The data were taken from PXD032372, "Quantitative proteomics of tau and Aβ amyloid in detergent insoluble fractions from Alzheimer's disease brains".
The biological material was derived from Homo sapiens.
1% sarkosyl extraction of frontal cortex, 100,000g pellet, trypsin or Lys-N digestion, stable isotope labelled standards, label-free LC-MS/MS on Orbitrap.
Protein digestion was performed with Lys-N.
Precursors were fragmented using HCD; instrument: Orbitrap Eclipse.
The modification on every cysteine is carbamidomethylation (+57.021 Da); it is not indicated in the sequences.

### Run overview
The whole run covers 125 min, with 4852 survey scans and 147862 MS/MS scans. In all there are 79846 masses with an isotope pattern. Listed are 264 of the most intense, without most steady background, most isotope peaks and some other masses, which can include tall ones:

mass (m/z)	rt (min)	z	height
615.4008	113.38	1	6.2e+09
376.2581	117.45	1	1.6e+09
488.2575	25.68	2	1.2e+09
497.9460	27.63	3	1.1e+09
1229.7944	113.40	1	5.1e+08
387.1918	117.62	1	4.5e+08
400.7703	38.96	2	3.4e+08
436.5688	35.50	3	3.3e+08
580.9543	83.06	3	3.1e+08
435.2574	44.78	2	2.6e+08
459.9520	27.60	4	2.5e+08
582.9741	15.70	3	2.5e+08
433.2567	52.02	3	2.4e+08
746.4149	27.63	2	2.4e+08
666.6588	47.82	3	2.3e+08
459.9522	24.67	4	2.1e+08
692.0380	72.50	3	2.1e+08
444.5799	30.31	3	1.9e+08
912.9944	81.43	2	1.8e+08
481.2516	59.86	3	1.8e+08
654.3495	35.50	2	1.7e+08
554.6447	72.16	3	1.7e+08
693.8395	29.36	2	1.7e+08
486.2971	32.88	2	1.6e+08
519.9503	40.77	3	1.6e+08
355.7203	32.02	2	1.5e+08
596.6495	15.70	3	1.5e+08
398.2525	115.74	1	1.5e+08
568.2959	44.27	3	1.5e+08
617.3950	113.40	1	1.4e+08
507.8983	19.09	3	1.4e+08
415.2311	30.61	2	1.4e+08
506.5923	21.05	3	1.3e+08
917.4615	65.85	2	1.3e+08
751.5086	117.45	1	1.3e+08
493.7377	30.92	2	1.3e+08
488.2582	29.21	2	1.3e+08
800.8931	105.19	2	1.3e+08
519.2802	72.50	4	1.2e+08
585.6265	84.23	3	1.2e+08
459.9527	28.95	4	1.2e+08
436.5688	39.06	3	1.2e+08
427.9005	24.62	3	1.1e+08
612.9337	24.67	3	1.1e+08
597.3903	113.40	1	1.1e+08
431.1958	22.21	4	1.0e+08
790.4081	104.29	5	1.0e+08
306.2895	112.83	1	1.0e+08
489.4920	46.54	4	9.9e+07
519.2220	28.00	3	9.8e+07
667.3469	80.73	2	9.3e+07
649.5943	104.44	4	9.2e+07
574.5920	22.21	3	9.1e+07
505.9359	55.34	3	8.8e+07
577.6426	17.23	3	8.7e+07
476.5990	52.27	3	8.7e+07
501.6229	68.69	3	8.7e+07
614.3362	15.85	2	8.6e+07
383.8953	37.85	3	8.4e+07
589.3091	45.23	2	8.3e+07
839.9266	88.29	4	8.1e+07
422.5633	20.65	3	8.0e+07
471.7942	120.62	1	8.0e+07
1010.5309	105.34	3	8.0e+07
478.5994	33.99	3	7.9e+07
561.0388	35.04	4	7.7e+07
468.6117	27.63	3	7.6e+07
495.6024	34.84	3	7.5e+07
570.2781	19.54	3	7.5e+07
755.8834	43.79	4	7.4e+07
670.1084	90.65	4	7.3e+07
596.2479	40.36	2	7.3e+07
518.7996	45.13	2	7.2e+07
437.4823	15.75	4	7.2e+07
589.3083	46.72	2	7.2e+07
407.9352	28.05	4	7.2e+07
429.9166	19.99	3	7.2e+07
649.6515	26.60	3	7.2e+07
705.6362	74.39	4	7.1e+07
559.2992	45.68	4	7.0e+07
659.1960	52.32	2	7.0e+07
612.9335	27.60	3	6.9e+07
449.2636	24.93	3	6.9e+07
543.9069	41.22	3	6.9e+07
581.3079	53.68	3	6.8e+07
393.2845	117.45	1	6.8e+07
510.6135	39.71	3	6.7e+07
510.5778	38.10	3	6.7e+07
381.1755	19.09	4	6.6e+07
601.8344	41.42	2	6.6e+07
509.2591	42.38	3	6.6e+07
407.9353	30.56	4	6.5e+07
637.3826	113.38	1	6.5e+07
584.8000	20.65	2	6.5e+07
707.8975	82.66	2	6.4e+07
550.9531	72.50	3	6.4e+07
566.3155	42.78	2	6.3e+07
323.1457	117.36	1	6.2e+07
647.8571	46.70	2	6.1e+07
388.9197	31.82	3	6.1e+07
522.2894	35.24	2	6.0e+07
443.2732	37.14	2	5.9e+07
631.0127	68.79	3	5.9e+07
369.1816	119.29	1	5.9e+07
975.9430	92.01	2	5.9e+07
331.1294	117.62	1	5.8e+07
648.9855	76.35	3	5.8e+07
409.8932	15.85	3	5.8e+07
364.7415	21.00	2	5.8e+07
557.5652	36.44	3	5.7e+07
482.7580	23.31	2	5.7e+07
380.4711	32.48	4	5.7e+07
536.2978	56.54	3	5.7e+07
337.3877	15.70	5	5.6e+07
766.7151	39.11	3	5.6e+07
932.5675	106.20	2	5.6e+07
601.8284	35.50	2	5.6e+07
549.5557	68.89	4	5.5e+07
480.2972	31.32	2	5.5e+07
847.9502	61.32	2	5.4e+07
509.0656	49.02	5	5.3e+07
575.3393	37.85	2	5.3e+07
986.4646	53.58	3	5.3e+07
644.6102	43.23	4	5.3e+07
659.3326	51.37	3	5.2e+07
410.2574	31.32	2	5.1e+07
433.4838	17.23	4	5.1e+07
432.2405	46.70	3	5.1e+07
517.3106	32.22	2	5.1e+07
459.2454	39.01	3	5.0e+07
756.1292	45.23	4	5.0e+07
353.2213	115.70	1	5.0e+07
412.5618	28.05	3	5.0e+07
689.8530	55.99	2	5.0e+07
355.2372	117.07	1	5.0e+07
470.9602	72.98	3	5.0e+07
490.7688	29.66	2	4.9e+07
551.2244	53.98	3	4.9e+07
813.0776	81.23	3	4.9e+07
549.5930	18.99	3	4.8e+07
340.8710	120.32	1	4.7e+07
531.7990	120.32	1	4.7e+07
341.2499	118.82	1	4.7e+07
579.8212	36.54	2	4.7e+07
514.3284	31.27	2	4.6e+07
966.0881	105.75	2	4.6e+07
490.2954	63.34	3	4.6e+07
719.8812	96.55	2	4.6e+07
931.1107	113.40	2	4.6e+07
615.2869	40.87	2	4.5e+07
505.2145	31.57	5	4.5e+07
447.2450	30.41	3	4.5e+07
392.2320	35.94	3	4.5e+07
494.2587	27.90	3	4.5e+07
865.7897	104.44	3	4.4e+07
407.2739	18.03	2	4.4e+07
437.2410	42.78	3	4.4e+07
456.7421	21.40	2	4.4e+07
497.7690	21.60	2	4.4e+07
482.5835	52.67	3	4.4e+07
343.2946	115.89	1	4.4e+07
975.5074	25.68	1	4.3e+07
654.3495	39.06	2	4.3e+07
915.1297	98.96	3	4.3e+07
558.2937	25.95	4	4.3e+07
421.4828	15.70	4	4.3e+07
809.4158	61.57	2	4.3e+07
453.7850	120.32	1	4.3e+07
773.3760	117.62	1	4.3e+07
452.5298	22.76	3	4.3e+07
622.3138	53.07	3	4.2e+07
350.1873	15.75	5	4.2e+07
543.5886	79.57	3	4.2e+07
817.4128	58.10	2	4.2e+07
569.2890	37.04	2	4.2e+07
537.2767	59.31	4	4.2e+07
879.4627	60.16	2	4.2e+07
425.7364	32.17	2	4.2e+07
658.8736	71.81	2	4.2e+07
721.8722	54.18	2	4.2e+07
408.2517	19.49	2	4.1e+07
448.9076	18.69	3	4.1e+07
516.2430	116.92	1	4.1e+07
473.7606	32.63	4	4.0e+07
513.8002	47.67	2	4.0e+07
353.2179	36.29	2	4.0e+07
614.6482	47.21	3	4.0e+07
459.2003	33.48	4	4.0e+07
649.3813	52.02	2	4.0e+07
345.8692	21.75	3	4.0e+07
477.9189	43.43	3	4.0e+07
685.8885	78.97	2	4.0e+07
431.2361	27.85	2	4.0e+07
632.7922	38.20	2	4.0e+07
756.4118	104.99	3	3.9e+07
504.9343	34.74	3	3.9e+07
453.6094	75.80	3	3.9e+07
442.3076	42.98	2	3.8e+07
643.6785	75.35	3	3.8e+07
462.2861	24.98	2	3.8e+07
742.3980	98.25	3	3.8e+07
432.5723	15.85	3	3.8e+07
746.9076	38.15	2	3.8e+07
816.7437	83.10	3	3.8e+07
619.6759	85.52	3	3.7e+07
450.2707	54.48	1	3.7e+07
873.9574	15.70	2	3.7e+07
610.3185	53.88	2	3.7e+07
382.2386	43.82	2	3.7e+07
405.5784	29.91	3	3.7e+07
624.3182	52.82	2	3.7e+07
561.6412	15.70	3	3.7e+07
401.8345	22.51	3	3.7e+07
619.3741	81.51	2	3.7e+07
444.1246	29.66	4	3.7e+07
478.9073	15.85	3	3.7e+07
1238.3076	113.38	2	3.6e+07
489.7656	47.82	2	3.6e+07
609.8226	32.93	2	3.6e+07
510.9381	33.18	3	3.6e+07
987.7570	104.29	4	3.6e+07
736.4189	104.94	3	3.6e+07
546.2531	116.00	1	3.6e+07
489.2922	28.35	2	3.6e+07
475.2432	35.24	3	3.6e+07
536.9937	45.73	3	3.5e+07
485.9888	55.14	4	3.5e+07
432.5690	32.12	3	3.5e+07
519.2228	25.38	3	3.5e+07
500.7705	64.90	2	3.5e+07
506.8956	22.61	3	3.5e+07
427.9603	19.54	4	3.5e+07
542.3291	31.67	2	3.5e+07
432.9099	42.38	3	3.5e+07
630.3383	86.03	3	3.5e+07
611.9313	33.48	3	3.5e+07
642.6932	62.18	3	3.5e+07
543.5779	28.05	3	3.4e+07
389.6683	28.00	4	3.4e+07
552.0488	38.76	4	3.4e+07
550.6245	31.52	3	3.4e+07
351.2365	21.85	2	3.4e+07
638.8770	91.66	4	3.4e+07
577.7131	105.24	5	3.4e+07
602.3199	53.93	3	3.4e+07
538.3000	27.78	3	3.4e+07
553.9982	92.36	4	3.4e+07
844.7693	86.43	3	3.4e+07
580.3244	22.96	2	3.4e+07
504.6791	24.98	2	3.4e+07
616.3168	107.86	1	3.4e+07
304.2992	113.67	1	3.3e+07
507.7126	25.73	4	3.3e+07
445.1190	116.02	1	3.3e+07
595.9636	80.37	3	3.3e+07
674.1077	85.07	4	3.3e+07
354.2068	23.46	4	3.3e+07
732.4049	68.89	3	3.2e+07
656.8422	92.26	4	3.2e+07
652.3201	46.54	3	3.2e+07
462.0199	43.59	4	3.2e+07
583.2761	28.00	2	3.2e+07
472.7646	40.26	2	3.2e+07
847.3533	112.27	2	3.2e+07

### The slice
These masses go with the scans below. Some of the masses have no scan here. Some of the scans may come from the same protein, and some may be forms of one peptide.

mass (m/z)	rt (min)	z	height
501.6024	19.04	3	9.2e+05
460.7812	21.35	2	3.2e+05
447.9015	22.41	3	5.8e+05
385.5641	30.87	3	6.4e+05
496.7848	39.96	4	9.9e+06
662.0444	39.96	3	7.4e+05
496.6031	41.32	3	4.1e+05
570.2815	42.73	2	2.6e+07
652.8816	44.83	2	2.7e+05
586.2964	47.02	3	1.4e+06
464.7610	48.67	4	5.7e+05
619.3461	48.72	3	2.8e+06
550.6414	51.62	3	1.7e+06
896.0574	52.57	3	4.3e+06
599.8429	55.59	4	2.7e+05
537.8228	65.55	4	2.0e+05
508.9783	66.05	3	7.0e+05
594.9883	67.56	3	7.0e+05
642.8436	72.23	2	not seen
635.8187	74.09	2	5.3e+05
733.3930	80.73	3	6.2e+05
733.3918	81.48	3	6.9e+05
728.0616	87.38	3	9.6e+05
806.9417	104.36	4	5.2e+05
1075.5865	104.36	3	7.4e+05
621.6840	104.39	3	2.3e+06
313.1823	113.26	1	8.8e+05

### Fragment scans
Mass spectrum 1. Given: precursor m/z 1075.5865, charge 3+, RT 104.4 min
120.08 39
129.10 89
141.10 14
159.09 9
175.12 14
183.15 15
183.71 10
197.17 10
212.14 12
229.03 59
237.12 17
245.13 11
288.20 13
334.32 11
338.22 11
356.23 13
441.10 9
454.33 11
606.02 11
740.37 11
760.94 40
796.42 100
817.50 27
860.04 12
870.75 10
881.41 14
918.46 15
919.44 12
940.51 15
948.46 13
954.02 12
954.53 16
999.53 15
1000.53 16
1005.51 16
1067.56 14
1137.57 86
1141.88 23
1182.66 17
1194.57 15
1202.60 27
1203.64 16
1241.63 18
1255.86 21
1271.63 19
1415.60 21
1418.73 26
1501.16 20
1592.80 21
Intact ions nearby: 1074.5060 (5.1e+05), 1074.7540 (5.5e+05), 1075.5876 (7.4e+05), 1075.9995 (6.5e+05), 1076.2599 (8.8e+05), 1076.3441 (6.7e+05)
Sequence: KILVAEGTRDVPIGAIICITVGKPEDIEAF 0.60
Source protein: Dihydrolipoyllysine-residue acetyltransferase component of pyruvate dehydrogenase complex, mitochondrial (DLAT, P10515), if the peptide is right
Annotation: y2 at 237.12, y8 at 948.46, y9 at 1005.51, y14^2 at 796.42, b4 at 454.33, b7^2 at 356.23, b15^2 at 760.94, b16^2 at 817.50, F immonium at 120.08

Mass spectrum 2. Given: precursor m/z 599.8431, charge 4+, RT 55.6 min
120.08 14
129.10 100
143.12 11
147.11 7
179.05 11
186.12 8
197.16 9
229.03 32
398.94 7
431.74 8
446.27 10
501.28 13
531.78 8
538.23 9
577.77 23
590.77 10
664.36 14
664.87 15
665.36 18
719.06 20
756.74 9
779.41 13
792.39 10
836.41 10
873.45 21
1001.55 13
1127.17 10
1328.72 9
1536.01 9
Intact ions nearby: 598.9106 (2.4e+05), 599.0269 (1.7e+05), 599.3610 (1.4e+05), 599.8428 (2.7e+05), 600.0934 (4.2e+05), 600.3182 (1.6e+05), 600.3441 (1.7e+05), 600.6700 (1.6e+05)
Sequence: KLAVEKGIDLTQVKGTGPDGRIT 0.90
Source protein: Dihydrolipoyllysine-residue acetyltransferase component of pyruvate dehydrogenase complex, mitochondrial (DLAT, P10515)
Annotation: y4 at 446.27, y9 at 873.45, y10 at 1001.55, y10^2 at 501.28, y13^2 at 665.36, y15^2 at 779.41, y21^3 at 719.06, y3-H2O^2 at 186.12

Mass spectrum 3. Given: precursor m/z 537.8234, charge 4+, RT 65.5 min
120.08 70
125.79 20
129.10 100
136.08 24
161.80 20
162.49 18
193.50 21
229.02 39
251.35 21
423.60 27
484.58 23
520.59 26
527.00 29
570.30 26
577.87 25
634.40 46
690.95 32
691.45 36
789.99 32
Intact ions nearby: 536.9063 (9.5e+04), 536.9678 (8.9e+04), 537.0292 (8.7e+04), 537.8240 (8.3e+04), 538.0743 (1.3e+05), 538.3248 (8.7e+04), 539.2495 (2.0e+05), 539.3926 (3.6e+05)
Sequence: KAQQNPTLLAELRLLRQR 0.60
Source protein: Dystrobrevin alpha (DTNA, Q9Y4J8) (or a close relative), if the peptide is right
Annotation: y9^2 at 577.87, y10^2 at 634.40, y11^2 at 690.95, y13^2 at 789.99, y13^3 at 527.00, b5 at 570.30, y11^2 iso1 at 691.45

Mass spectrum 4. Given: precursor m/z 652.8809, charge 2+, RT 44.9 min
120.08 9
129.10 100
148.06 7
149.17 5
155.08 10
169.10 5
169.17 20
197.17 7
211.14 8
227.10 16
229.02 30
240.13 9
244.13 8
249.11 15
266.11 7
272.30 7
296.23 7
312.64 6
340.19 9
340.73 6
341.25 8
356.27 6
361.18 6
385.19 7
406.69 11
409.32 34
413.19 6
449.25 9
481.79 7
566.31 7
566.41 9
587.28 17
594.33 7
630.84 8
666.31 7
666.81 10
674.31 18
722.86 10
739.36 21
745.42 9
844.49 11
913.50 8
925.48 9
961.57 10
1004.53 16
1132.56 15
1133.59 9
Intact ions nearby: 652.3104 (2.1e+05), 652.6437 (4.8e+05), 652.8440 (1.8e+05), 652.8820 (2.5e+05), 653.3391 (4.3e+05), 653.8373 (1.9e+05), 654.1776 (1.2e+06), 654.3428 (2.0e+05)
Sequence: KKVPLPGPGSPEV 0.90
Source protein: Caskin-1 (CASKIN1, Q8WXD9)
Annotation: y8 at 739.36, b3 at 356.27, b5 at 566.41, b10 at 961.57, b12^2 at 594.33

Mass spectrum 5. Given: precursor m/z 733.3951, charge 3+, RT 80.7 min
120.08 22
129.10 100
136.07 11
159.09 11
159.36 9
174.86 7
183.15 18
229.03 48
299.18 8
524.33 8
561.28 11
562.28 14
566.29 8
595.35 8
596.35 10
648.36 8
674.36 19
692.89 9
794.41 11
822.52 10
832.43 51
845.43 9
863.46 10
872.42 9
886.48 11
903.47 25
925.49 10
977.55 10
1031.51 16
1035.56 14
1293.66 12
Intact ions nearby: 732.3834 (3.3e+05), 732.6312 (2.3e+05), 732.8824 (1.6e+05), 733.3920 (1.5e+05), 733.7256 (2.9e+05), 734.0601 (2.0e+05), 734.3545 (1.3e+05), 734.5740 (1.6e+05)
Sequence: KVPLPSLSPTM[Oxidation]QAGTIARWE 0.90
Source protein: Dihydrolipoyllysine-residue acetyltransferase component of pyruvate dehydrogenase complex, mitochondrial (DLAT, P10515)
Annotation: y4 at 561.28, y5 at 674.36, y7 at 832.43, y8 at 903.47, y9 at 1031.51, y19^2 at 1035.56, b8 at 822.52, b12^2 at 648.36, y16-NH3^2 at 872.42, W immonium at 159.09

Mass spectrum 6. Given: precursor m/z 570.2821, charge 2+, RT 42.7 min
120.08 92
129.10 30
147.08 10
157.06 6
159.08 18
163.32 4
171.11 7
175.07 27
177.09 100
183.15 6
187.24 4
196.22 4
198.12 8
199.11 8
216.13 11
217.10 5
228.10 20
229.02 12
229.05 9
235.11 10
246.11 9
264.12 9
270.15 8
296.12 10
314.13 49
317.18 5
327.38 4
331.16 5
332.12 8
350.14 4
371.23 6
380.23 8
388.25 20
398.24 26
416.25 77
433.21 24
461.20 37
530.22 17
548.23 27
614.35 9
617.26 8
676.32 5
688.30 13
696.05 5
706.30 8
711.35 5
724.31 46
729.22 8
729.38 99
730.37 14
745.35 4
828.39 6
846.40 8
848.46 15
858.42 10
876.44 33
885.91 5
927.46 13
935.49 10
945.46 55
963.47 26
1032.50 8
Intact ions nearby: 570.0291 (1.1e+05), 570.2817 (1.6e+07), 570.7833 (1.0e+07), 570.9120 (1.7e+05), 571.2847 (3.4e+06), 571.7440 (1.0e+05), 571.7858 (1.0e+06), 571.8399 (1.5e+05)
Sequence: KSTVPTDFSSA 0.99
Source protein: Leukocyte surface antigen CD47 (CD47, Q08722)
Annotation: y2 at 177.09, y3 at 264.12, y7 at 724.31, b2 at 216.13, b3 at 317.18, b4 at 416.25, b6 at 614.35, b7 at 729.38, b8 at 876.44, b9 at 963.47, y2-H2O at 159.08, y3-H2O at 246.11, b2-H2O at 198.12, b2-NH3 at 199.11, b4-H2O at 398.24, b9-H2O at 945.46, b10-H2O at 1032.50, a4 at 388.25, a8 at 848.46, a9 at 935.49, internal SS-CO at 147.08, internal SS-H2O at 157.06, internal SS at 175.07, internal FS-H2O at 217.10, internal FS at 235.11, internal PTD-H2O at 296.12, internal PTD at 314.13, internal DFS-H2O at 332.12, internal DFS at 350.14, internal PTDF at 461.20, internal PTDFS at 548.23, F immonium at 120.08

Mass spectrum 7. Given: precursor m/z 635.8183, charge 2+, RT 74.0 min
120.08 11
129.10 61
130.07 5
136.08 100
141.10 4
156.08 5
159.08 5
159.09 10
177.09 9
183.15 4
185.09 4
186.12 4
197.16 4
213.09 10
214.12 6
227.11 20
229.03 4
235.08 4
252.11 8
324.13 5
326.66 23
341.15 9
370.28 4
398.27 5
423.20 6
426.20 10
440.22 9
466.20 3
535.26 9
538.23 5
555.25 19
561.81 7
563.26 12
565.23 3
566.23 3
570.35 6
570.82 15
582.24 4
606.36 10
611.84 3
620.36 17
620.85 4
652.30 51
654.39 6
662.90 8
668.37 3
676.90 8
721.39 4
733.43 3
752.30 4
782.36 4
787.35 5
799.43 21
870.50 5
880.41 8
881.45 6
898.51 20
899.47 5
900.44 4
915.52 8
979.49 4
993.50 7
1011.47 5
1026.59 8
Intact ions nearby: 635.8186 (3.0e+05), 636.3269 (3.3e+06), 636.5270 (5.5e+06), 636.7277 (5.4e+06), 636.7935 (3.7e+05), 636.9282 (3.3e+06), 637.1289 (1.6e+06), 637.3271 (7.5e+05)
Sequence: KEFSPFGSITSA 0.90
Source protein: Polyadenylate-binding protein 4 (PABPC4, Q13310)
Annotation: y2 at 177.09, y6 at 535.26, b8 at 880.41, b9 at 993.50, y2-H2O at 159.08, F immonium at 120.08
Looks chimeric with: KLGVTANDVKNVIIWGNHSSTQYPDVNHA [z=5] - y2 at 227.11, y3 at 341.15, b4 at 398.27, y4 at 440.22, y5 at 555.25, y6 at 652.30, b8 at 799.43, b10 at 1026.59

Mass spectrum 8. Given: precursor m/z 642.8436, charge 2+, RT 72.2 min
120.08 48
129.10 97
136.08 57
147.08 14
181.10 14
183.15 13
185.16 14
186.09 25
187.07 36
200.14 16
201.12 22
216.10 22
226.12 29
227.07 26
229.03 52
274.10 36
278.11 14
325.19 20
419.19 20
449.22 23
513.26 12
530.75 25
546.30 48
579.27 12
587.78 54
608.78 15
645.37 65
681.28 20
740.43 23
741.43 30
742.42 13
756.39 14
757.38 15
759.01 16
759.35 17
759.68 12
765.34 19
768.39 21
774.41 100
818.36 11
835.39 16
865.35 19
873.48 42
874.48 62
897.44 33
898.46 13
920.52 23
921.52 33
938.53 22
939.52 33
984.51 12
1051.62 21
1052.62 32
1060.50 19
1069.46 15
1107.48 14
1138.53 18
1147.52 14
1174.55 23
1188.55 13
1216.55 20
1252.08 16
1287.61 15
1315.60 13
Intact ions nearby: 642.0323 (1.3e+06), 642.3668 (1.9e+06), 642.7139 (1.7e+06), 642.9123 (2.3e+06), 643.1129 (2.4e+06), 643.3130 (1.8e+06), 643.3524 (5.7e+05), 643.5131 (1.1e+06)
Sequence: none found

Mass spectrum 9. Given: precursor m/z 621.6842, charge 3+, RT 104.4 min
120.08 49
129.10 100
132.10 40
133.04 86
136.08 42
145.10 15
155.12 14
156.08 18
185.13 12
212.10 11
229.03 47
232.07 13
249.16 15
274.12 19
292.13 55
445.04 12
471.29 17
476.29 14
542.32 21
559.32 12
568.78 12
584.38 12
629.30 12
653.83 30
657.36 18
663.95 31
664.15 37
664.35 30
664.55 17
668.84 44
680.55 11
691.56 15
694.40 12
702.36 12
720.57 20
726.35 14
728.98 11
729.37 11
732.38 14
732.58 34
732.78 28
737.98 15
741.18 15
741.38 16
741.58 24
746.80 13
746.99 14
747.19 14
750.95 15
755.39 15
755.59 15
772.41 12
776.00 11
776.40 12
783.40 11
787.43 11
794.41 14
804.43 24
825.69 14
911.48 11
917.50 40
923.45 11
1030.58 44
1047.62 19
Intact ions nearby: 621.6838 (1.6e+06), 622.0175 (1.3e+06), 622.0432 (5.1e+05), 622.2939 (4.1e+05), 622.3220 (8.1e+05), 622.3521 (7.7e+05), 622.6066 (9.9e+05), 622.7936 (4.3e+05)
Sequence: KISVNDFIIKASALACL 0.99
Source protein: Dihydrolipoyllysine-residue acetyltransferase component of pyruvate dehydrogenase complex, mitochondrial (DLAT, P10515)
Annotation: y1 at 132.10, y2 at 292.13, b5 at 542.32, b6 at 657.36, b7 at 804.43, b8 at 917.50, b9 at 1030.58, b13^2 at 694.40, b14^2 at 750.95, y2-H2O at 274.12, F immonium at 120.08, C(cam) immonium at 133.04

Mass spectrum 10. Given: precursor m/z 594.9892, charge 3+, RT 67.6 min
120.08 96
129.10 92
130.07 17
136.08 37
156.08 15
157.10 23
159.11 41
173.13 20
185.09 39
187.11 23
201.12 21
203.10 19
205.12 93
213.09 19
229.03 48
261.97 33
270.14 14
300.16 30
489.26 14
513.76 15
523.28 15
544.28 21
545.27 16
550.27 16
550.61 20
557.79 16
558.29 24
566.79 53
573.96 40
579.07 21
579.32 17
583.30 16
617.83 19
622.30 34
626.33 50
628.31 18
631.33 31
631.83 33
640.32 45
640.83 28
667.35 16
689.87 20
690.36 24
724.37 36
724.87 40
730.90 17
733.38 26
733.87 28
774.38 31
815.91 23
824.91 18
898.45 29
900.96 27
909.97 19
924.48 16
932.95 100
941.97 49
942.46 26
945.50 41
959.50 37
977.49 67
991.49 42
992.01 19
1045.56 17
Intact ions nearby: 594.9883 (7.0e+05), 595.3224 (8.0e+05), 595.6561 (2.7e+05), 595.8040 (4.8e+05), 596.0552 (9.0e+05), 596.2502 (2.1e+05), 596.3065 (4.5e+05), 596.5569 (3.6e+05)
Sequence: KRNIQQYNSFVSLSV 0.90
Source protein: cAMP-dependent protein kinase type I-alpha regulatory subunit (PRKAR1A, P10644)
Annotation: y2 at 205.12, b8 at 1045.56, b8^2 at 523.28, b9^2 at 566.79, b11^2 at 689.87, b12^2 at 733.38, y2-H2O at 187.11, b9-H2O^2 at 557.79, b9-NH3^2 at 558.29, b10-H2O^2 at 631.33, b10-NH3^2 at 631.83, b12-H2O^2 at 724.37, b12-NH3^2 at 724.87, b14-NH3^2 at 824.91, F immonium at 120.08, Y immonium at 136.08

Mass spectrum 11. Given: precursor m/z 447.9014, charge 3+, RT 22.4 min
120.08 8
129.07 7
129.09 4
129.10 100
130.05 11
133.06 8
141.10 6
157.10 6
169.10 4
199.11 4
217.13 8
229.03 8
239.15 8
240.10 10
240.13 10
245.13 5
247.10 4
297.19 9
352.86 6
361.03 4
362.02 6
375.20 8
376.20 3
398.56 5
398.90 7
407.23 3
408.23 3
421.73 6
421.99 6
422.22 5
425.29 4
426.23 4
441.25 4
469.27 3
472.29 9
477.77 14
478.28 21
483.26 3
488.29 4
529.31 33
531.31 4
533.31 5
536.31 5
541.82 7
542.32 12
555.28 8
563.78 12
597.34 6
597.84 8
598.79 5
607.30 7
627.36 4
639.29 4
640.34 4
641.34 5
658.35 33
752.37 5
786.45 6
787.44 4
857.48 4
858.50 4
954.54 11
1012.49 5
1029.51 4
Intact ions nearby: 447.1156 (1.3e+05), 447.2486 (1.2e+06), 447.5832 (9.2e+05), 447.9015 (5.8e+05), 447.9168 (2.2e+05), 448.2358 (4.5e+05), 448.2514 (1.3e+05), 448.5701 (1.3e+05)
Sequence: KSPFEQHIKNN 0.90
Source protein: Protein FAM3C (FAM3C, Q92520)
Annotation: y1 at 133.06, y2 at 247.10, y3 at 375.20, y4 at 488.29, y8 at 1029.51, y9^2 at 563.78, y9^3 at 376.20, y10^2 at 607.30, b3^2 at 157.10, y8-NH3 at 1012.49, y9-NH3^2 at 555.28, y10-NH3^2 at 598.79, b2-NH3 at 199.11, F immonium at 120.08

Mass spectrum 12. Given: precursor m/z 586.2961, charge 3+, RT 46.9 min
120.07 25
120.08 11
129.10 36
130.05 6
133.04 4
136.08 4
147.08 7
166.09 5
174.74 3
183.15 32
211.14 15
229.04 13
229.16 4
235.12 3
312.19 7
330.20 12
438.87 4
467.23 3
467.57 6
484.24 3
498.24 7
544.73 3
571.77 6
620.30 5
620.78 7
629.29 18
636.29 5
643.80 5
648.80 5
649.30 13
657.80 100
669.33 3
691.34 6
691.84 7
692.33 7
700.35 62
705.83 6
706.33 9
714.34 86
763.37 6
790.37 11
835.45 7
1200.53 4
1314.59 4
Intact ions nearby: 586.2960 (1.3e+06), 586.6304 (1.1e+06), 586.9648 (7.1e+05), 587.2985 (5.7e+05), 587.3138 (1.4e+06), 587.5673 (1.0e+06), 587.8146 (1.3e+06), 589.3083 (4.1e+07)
Sequence: KVANREHCFDGIPIT 0.99
Source protein: Coronin-2B (CORO2B, Q9UQ03)
Annotation: y1 at 120.07, y3 at 330.20, b7 at 835.45, b8^2 at 498.24, b9^2 at 571.77, b10^2 at 629.29, b11 at 1314.59, b11^2 at 657.80, b12^2 at 714.34, y3-H2O at 312.19, b2-NH3 at 211.14, b10-NH3^2 at 620.78, b11-H2O^2 at 648.80, b11-NH3^2 at 649.30, b12-NH3^2 at 705.83, F immonium at 120.08, C(cam) immonium at 133.04, b12-NH3^2 iso1 at 706.33

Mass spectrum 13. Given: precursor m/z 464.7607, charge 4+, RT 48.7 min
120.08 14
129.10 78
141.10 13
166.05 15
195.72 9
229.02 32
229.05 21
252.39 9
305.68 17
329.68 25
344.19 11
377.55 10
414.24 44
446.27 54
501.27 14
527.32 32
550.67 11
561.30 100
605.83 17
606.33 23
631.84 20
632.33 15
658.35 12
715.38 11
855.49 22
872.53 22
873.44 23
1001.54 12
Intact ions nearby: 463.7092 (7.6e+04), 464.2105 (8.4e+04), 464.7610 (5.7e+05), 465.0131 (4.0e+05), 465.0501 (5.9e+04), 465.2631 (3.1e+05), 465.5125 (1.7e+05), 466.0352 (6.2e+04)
Against scan 2, this peptide measures about 540.33 Da lighter. Recurring here: scan 2's y4, y9, y10 and y10^2.
Sequence: KGIDLTQVKGTGPDGRIT 0.90
Source protein: Dihydrolipoyllysine-residue acetyltransferase component of pyruvate dehydrogenase complex, mitochondrial (DLAT, P10515)
Annotation: y4 at 446.27, y5 at 561.30, y6 at 658.35, y6^2 at 329.68, y7 at 715.38, y9 at 873.44, y10 at 1001.54, y10^2 at 501.27, b4 at 414.24, b5 at 527.32, b8 at 855.49, y12-H2O^2 at 605.83, y12-NH3^2 at 606.33, b3-H2O^2 at 141.10, b6-H2O^2 at 305.68, internal KGTG at 344.19

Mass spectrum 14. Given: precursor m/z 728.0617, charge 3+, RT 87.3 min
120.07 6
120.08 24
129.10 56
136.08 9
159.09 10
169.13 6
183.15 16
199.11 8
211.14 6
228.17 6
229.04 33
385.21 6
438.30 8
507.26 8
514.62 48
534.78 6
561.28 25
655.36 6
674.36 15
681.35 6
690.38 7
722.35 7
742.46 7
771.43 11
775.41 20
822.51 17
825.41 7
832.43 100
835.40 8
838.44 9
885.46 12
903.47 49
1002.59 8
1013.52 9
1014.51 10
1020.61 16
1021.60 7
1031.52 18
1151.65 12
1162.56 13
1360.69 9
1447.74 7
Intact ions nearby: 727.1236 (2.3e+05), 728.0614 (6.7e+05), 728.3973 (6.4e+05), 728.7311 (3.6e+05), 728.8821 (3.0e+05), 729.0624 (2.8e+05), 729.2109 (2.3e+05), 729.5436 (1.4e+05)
Compared with scan 5, the neutral mass is about 16.00 Da lighter. Shared peaks include that scan's b8, y4, y5, y7, y8 and y9.
Sequence: KVPLPSLSPTMQAGTIARWE 0.99
Source protein: Dihydrolipoyllysine-residue acetyltransferase component of pyruvate dehydrogenase complex, mitochondrial (DLAT, P10515)
Annotation: y4 at 561.28, y5 at 674.36, y6 at 775.41, y7 at 832.43, y8 at 903.47, y9 at 1031.52, y10 at 1162.56, y12 at 1360.69, b2 at 228.17, b4 at 438.30, b8 at 822.51, b10 at 1020.61, b11 at 1151.65, y8-H2O at 885.46, y9-H2O at 1013.52, y9-NH3 at 1014.51, y9-H2O^2 at 507.26, b2-NH3 at 211.14, b10-H2O at 1002.59, internal PT at 199.11, internal PSLS at 385.21, W immonium at 159.09

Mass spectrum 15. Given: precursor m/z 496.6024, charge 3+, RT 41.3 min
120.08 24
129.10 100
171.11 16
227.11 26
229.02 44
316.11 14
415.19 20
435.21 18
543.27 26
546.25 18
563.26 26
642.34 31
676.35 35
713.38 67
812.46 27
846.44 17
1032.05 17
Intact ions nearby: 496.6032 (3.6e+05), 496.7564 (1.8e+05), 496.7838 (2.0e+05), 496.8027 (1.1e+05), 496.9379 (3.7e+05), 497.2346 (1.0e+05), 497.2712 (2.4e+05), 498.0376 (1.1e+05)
Sequence: KVDEAVAVLQAHHA 0.99
Source protein: Polyadenylate-binding protein 4 (PABPC4, Q13310)
Annotation: y2 at 227.11, y4 at 435.21, y5 at 563.26, y6 at 676.35, b5 at 543.27, b6 at 642.34, b7 at 713.38, internal AV at 171.11, internal DEA at 316.11

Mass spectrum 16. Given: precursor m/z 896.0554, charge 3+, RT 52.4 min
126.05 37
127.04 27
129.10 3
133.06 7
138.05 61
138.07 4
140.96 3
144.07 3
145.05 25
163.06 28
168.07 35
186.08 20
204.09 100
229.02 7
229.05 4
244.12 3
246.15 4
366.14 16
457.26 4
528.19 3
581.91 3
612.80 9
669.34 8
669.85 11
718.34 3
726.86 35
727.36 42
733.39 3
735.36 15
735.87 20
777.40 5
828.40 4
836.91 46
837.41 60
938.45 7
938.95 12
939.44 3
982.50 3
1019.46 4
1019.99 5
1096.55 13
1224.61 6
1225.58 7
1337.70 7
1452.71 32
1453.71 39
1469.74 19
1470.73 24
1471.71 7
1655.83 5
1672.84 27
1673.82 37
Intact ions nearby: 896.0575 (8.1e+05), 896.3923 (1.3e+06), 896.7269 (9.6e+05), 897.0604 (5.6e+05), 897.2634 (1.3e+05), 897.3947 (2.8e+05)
Sequence: KGRDIYTFDGALN[Glycan:HexNAc2Hex5] 0.90
Source protein: Leukocyte surface antigen CD47 (CD47, Q08722)
Annotation: y1 at 133.06, y2 at 246.15, b6 at 733.39, b9 at 1096.55, b11 at 1224.61, b11^2 at 612.80, b12 at 1337.70, b12^2 at 669.34, HexNAc fragment oxonium at 138.05, HexNAc fragment oxonium at 144.07, HexNAc-2H2O oxonium at 168.07, HexNAc-H2O oxonium at 186.08, HexNAc oxonium at 204.09, HexHexNAc oxonium at 366.14, Hex2HexNAc oxonium at 528.19, Y0^2 at 735.36, Y1^2 at 836.91, Y2^2 at 938.45, Y3^2 at 1019.46, Y0 at 1469.74, Y1 at 1672.84, b12^2 iso1 at 669.85, Y1^2 iso1 at 837.41, Y2^2 iso1 at 938.95, Y0 iso1 at 1470.73

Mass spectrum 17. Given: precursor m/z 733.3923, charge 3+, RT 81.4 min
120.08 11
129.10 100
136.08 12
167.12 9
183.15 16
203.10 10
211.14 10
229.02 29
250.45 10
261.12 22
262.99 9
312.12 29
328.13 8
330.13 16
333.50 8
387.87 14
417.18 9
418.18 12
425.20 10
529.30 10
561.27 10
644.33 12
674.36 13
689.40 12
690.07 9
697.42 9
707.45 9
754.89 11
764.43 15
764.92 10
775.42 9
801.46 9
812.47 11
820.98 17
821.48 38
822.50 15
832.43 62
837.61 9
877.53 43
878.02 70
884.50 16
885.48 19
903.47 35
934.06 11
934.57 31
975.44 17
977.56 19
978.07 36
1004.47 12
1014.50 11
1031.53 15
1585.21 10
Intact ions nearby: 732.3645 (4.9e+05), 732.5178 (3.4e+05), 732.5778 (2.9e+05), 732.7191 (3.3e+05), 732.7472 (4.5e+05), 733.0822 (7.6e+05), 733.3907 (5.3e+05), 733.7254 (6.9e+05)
Same precursor as scan 5. Shared peaks include that scan's y4, y5, y7, y8 and y9.
Sequence: KVPLPSLSPTM[Oxidation]QAGTIARWE 0.90
Source protein: Dihydrolipoyllysine-residue acetyltransferase component of pyruvate dehydrogenase complex, mitochondrial (DLAT, P10515)
Annotation: y4 at 561.27, y5 at 674.36, y6 at 775.42, y7 at 832.43, y8 at 903.47, y9 at 1031.53, b8 at 822.50, y9-NH3 at 1014.50, b2-NH3 at 211.14

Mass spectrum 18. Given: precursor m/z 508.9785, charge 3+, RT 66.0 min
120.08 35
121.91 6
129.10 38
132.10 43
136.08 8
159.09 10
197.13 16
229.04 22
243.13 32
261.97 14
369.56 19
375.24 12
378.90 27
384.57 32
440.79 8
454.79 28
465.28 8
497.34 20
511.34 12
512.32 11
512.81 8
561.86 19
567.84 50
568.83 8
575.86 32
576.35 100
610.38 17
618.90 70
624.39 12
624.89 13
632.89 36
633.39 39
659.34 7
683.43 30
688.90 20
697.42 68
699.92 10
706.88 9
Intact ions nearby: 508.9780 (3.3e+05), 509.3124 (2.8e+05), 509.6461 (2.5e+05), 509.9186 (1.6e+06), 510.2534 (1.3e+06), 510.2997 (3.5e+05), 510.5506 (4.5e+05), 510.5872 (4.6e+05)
Sequence: KDIRIRQLQLEL 0.90
Source protein: Coronin-2B (CORO2B, Q9UQ03)
Annotation: y1 at 132.10, b8^2 at 512.32, b9^2 at 576.35, b10^2 at 632.89, b11^2 at 697.42, y2-H2O at 243.13, y9-H2O^2 at 575.86, b9-NH3^2 at 567.84, b11-NH3^2 at 688.90, b10^2 iso1 at 633.39

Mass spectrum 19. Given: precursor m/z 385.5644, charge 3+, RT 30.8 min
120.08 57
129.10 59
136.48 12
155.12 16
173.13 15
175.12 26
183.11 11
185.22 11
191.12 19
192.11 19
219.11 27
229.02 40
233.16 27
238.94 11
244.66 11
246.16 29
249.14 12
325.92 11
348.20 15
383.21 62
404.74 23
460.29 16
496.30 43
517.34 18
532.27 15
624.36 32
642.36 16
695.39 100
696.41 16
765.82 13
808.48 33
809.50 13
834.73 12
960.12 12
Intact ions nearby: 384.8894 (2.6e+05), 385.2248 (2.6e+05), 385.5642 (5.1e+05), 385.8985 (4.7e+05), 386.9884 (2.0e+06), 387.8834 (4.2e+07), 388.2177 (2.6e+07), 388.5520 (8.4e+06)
Sequence: KAFLAQIHAR 0.99
Source protein: Dystrobrevin alpha (DTNA, Q9Y4J8)
Annotation: y1 at 175.12, y2 at 246.16, y3 at 383.21, y3^2 at 192.11, y4 at 496.30, y5 at 624.36, y6 at 695.39, y6^2 at 348.20, y7 at 808.48, y7^2 at 404.74, b4 at 460.29, b2-NH3 at 183.11, b6-NH3 at 642.36, internal AF-CO at 191.12, internal AF at 219.11, F immonium at 120.08

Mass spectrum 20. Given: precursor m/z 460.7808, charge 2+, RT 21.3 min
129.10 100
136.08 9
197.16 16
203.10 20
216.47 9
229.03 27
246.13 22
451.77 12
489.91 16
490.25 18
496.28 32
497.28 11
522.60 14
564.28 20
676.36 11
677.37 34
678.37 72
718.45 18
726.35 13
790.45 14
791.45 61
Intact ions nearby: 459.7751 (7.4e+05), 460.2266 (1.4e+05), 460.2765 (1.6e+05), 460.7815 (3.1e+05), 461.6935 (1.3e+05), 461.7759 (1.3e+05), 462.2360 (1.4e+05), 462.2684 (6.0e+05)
Sequence: KPAKPPVSP 0.35
Source protein: Caskin-1 (CASKIN1, Q8WXD9), if the peptide is right
Annotation: y2 at 203.10, y5 at 496.28, b7 at 718.45, y7-NH3 at 678.37, prec-H2O^2 at 451.77

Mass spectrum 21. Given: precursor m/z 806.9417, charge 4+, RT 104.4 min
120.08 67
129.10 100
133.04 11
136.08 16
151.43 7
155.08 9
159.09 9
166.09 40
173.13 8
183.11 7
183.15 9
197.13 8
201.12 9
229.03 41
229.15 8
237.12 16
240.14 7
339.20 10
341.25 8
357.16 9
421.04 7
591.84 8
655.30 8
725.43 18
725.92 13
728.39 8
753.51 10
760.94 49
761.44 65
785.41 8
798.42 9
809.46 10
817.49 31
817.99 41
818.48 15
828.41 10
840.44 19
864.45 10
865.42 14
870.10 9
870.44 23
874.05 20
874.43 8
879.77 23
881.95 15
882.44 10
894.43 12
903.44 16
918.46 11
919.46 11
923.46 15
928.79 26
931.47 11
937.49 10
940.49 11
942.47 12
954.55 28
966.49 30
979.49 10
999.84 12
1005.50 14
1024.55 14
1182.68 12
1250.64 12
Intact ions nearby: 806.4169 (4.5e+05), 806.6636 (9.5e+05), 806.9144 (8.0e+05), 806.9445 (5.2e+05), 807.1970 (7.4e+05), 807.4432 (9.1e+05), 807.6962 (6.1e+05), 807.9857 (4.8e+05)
Sequence: KILVAEGTRDVPIGAIICITVGKPEDIEAF 0.60
Source protein: Dihydrolipoyllysine-residue acetyltransferase component of pyruvate dehydrogenase complex, mitochondrial (DLAT, P10515), if the peptide is right
Annotation: y1 at 166.09, y2 at 237.12, y9 at 1005.50, b11 at 1182.68, b11^2 at 591.84, b14^2 at 725.43, b15^2 at 760.94, b16^2 at 817.49, internal PIGA at 339.20, internal PEDIEA at 655.30, F immonium at 120.08, C(cam) immonium at 133.04, b15^2 iso1 at 761.44, b16^2 iso1 at 817.99

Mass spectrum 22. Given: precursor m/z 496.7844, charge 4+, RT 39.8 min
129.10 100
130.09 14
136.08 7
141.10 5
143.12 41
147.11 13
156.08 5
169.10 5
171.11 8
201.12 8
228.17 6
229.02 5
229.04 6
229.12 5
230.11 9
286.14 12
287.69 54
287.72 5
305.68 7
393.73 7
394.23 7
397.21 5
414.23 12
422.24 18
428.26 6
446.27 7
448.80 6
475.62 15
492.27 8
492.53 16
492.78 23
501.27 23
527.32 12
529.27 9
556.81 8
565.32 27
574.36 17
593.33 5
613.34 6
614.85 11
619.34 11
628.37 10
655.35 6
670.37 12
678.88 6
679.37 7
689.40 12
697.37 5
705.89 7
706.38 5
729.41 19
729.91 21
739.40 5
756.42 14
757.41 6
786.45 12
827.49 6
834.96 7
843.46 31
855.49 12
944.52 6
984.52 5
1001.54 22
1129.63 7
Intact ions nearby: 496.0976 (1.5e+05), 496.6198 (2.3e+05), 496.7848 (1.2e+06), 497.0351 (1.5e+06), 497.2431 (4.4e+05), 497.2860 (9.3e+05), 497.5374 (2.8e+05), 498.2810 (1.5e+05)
Compared with scan 13, the neutral mass is about 128.09 Da heavier. The peaks in common include scan 13's b4, b5 and b8. Shifted by that mass, divided by the ion's charge: scan 13's y4 to 574.36 (y5 here), y5 to 689.40 (y6 here), y6 to 786.45 (y7 here), y6^2 to 393.73 (y7^2 here), y7 to 843.46 (y8 here).
Sequence: KGIDLTQVKGTGPDGRITK 0.99
Source protein: Dihydrolipoyllysine-residue acetyltransferase component of pyruvate dehydrogenase complex, mitochondrial (DLAT, P10515)
Annotation: y1 at 147.11, y5 at 574.36, y5^2 at 287.69, y6 at 689.40, y7 at 786.45, y7^2 at 393.73, y8 at 843.46, y8^2 at 422.24, y9 at 944.52, y10 at 1001.54, y10^2 at 501.27, y11 at 1129.63, y11^2 at 565.32, y12^2 at 614.85, y13^2 at 678.88, y14^2 at 729.41, y18^3 at 619.34, b4 at 414.23, b5 at 527.32, b6 at 628.37, b7 at 756.42, b8 at 855.49, b14^2 at 705.89, b18^3 at 613.34, y1-H2O at 129.10, y1-NH3 at 130.09, y10-NH3 at 984.52, y10-H2O^2 at 492.27, y11-NH3^2 at 556.81, y13-NH3^2 at 670.37, y16-NH3^2 at 834.96, b2-NH3 at 169.10, b3-H2O^2 at 141.10, b4-NH3 at 397.21, b6-H2O^2 at 305.68, b7-NH3 at 739.40, b14-NH3^2 at 697.37, prec-NH3^4 at 492.53, internal GI-CO at 143.12, internal GI at 171.11, internal ID-CO at 201.12, internal VK at 228.17, internal ID at 229.12, internal TQ at 230.11, internal GID at 286.14, internal GRIT at 428.26, prec-NH3^4 iso1 at 492.78, y14^2 iso1 at 729.91

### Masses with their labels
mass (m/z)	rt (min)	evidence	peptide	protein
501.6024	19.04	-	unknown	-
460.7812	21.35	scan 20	KPAKPPVSP (only a guess)	CASKIN1, if the peptide is right
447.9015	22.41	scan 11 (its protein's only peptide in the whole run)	KSPFEQHIKNN	FAM3C (rests on one peptide)
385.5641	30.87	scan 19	KAFLAQIHAR	DTNA
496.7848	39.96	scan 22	KGIDLTQVKGTGPDGRITK	DLAT
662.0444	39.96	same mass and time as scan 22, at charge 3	KGIDLTQVKGTGPDGRITK	DLAT
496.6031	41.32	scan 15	KVDEAVAVLQAHHA	PABPC4
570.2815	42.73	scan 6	KSTVPTDFSSA	CD47
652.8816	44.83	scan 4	KKVPLPGPGSPEV	CASKIN1
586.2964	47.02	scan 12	KVANREHCFDGIPIT	CORO2B
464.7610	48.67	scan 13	KGIDLTQVKGTGPDGRIT	DLAT
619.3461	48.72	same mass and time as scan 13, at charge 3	KGIDLTQVKGTGPDGRIT	DLAT
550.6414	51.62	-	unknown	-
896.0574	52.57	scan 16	KGRDIYTFDGALN[Glycan:HexNAc2Hex5]	CD47
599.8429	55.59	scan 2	KLAVEKGIDLTQVKGTGPDGRIT	DLAT
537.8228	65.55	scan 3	KAQQNPTLLAELRLLRQR (uncertain)	DTNA (or a close relative), if the peptide is right
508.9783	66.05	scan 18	KDIRIRQLQLEL	CORO2B
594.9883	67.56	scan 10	KRNIQQYNSFVSLSV	PRKAR1A
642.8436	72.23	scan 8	unknown	-
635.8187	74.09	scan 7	KEFSPFGSITSA	PABPC4
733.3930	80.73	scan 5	KVPLPSLSPTM[Oxidation]QAGTIARWE	DLAT
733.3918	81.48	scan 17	KVPLPSLSPTM[Oxidation]QAGTIARWE	DLAT
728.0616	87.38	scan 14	KVPLPSLSPTMQAGTIARWE	DLAT
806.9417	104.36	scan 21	KILVAEGTRDVPIGAIICITVGKPEDIEAF (uncertain)	DLAT, if the peptide is right
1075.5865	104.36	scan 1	KILVAEGTRDVPIGAIICITVGKPEDIEAF (uncertain)	DLAT, if the peptide is right
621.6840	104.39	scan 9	KISVNDFIIKASALACL	DLAT
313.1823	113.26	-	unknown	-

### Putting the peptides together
- Scans 2, 5, 9, 13, 14, 17 and 22: 5 peptides of Dihydrolipoyllysine-residue acetyltransferase component of pyruvate dehydrogenase complex, mitochondrial (DLAT, P10515). These scans cover residues 93-112, 363-386 and 473-489 of its 647 residues. Scans 1 and 21 may belong here too.
- Scans 6 and 16: 2 peptides of Leukocyte surface antigen CD47 (CD47, Q08722). These scans cover residues 61-84 of its 323 residues.
- Scans 7 and 15: 2 peptides of Polyadenylate-binding protein 4 (PABPC4, Q13310). These scans cover residues 312-323 and 615-628 of its 644 residues.
- Scans 12 and 18: 2 peptides of Coronin-2B (CORO2B, Q9UQ03). These scans cover residues 23-37 and 459-470 of its 480 residues.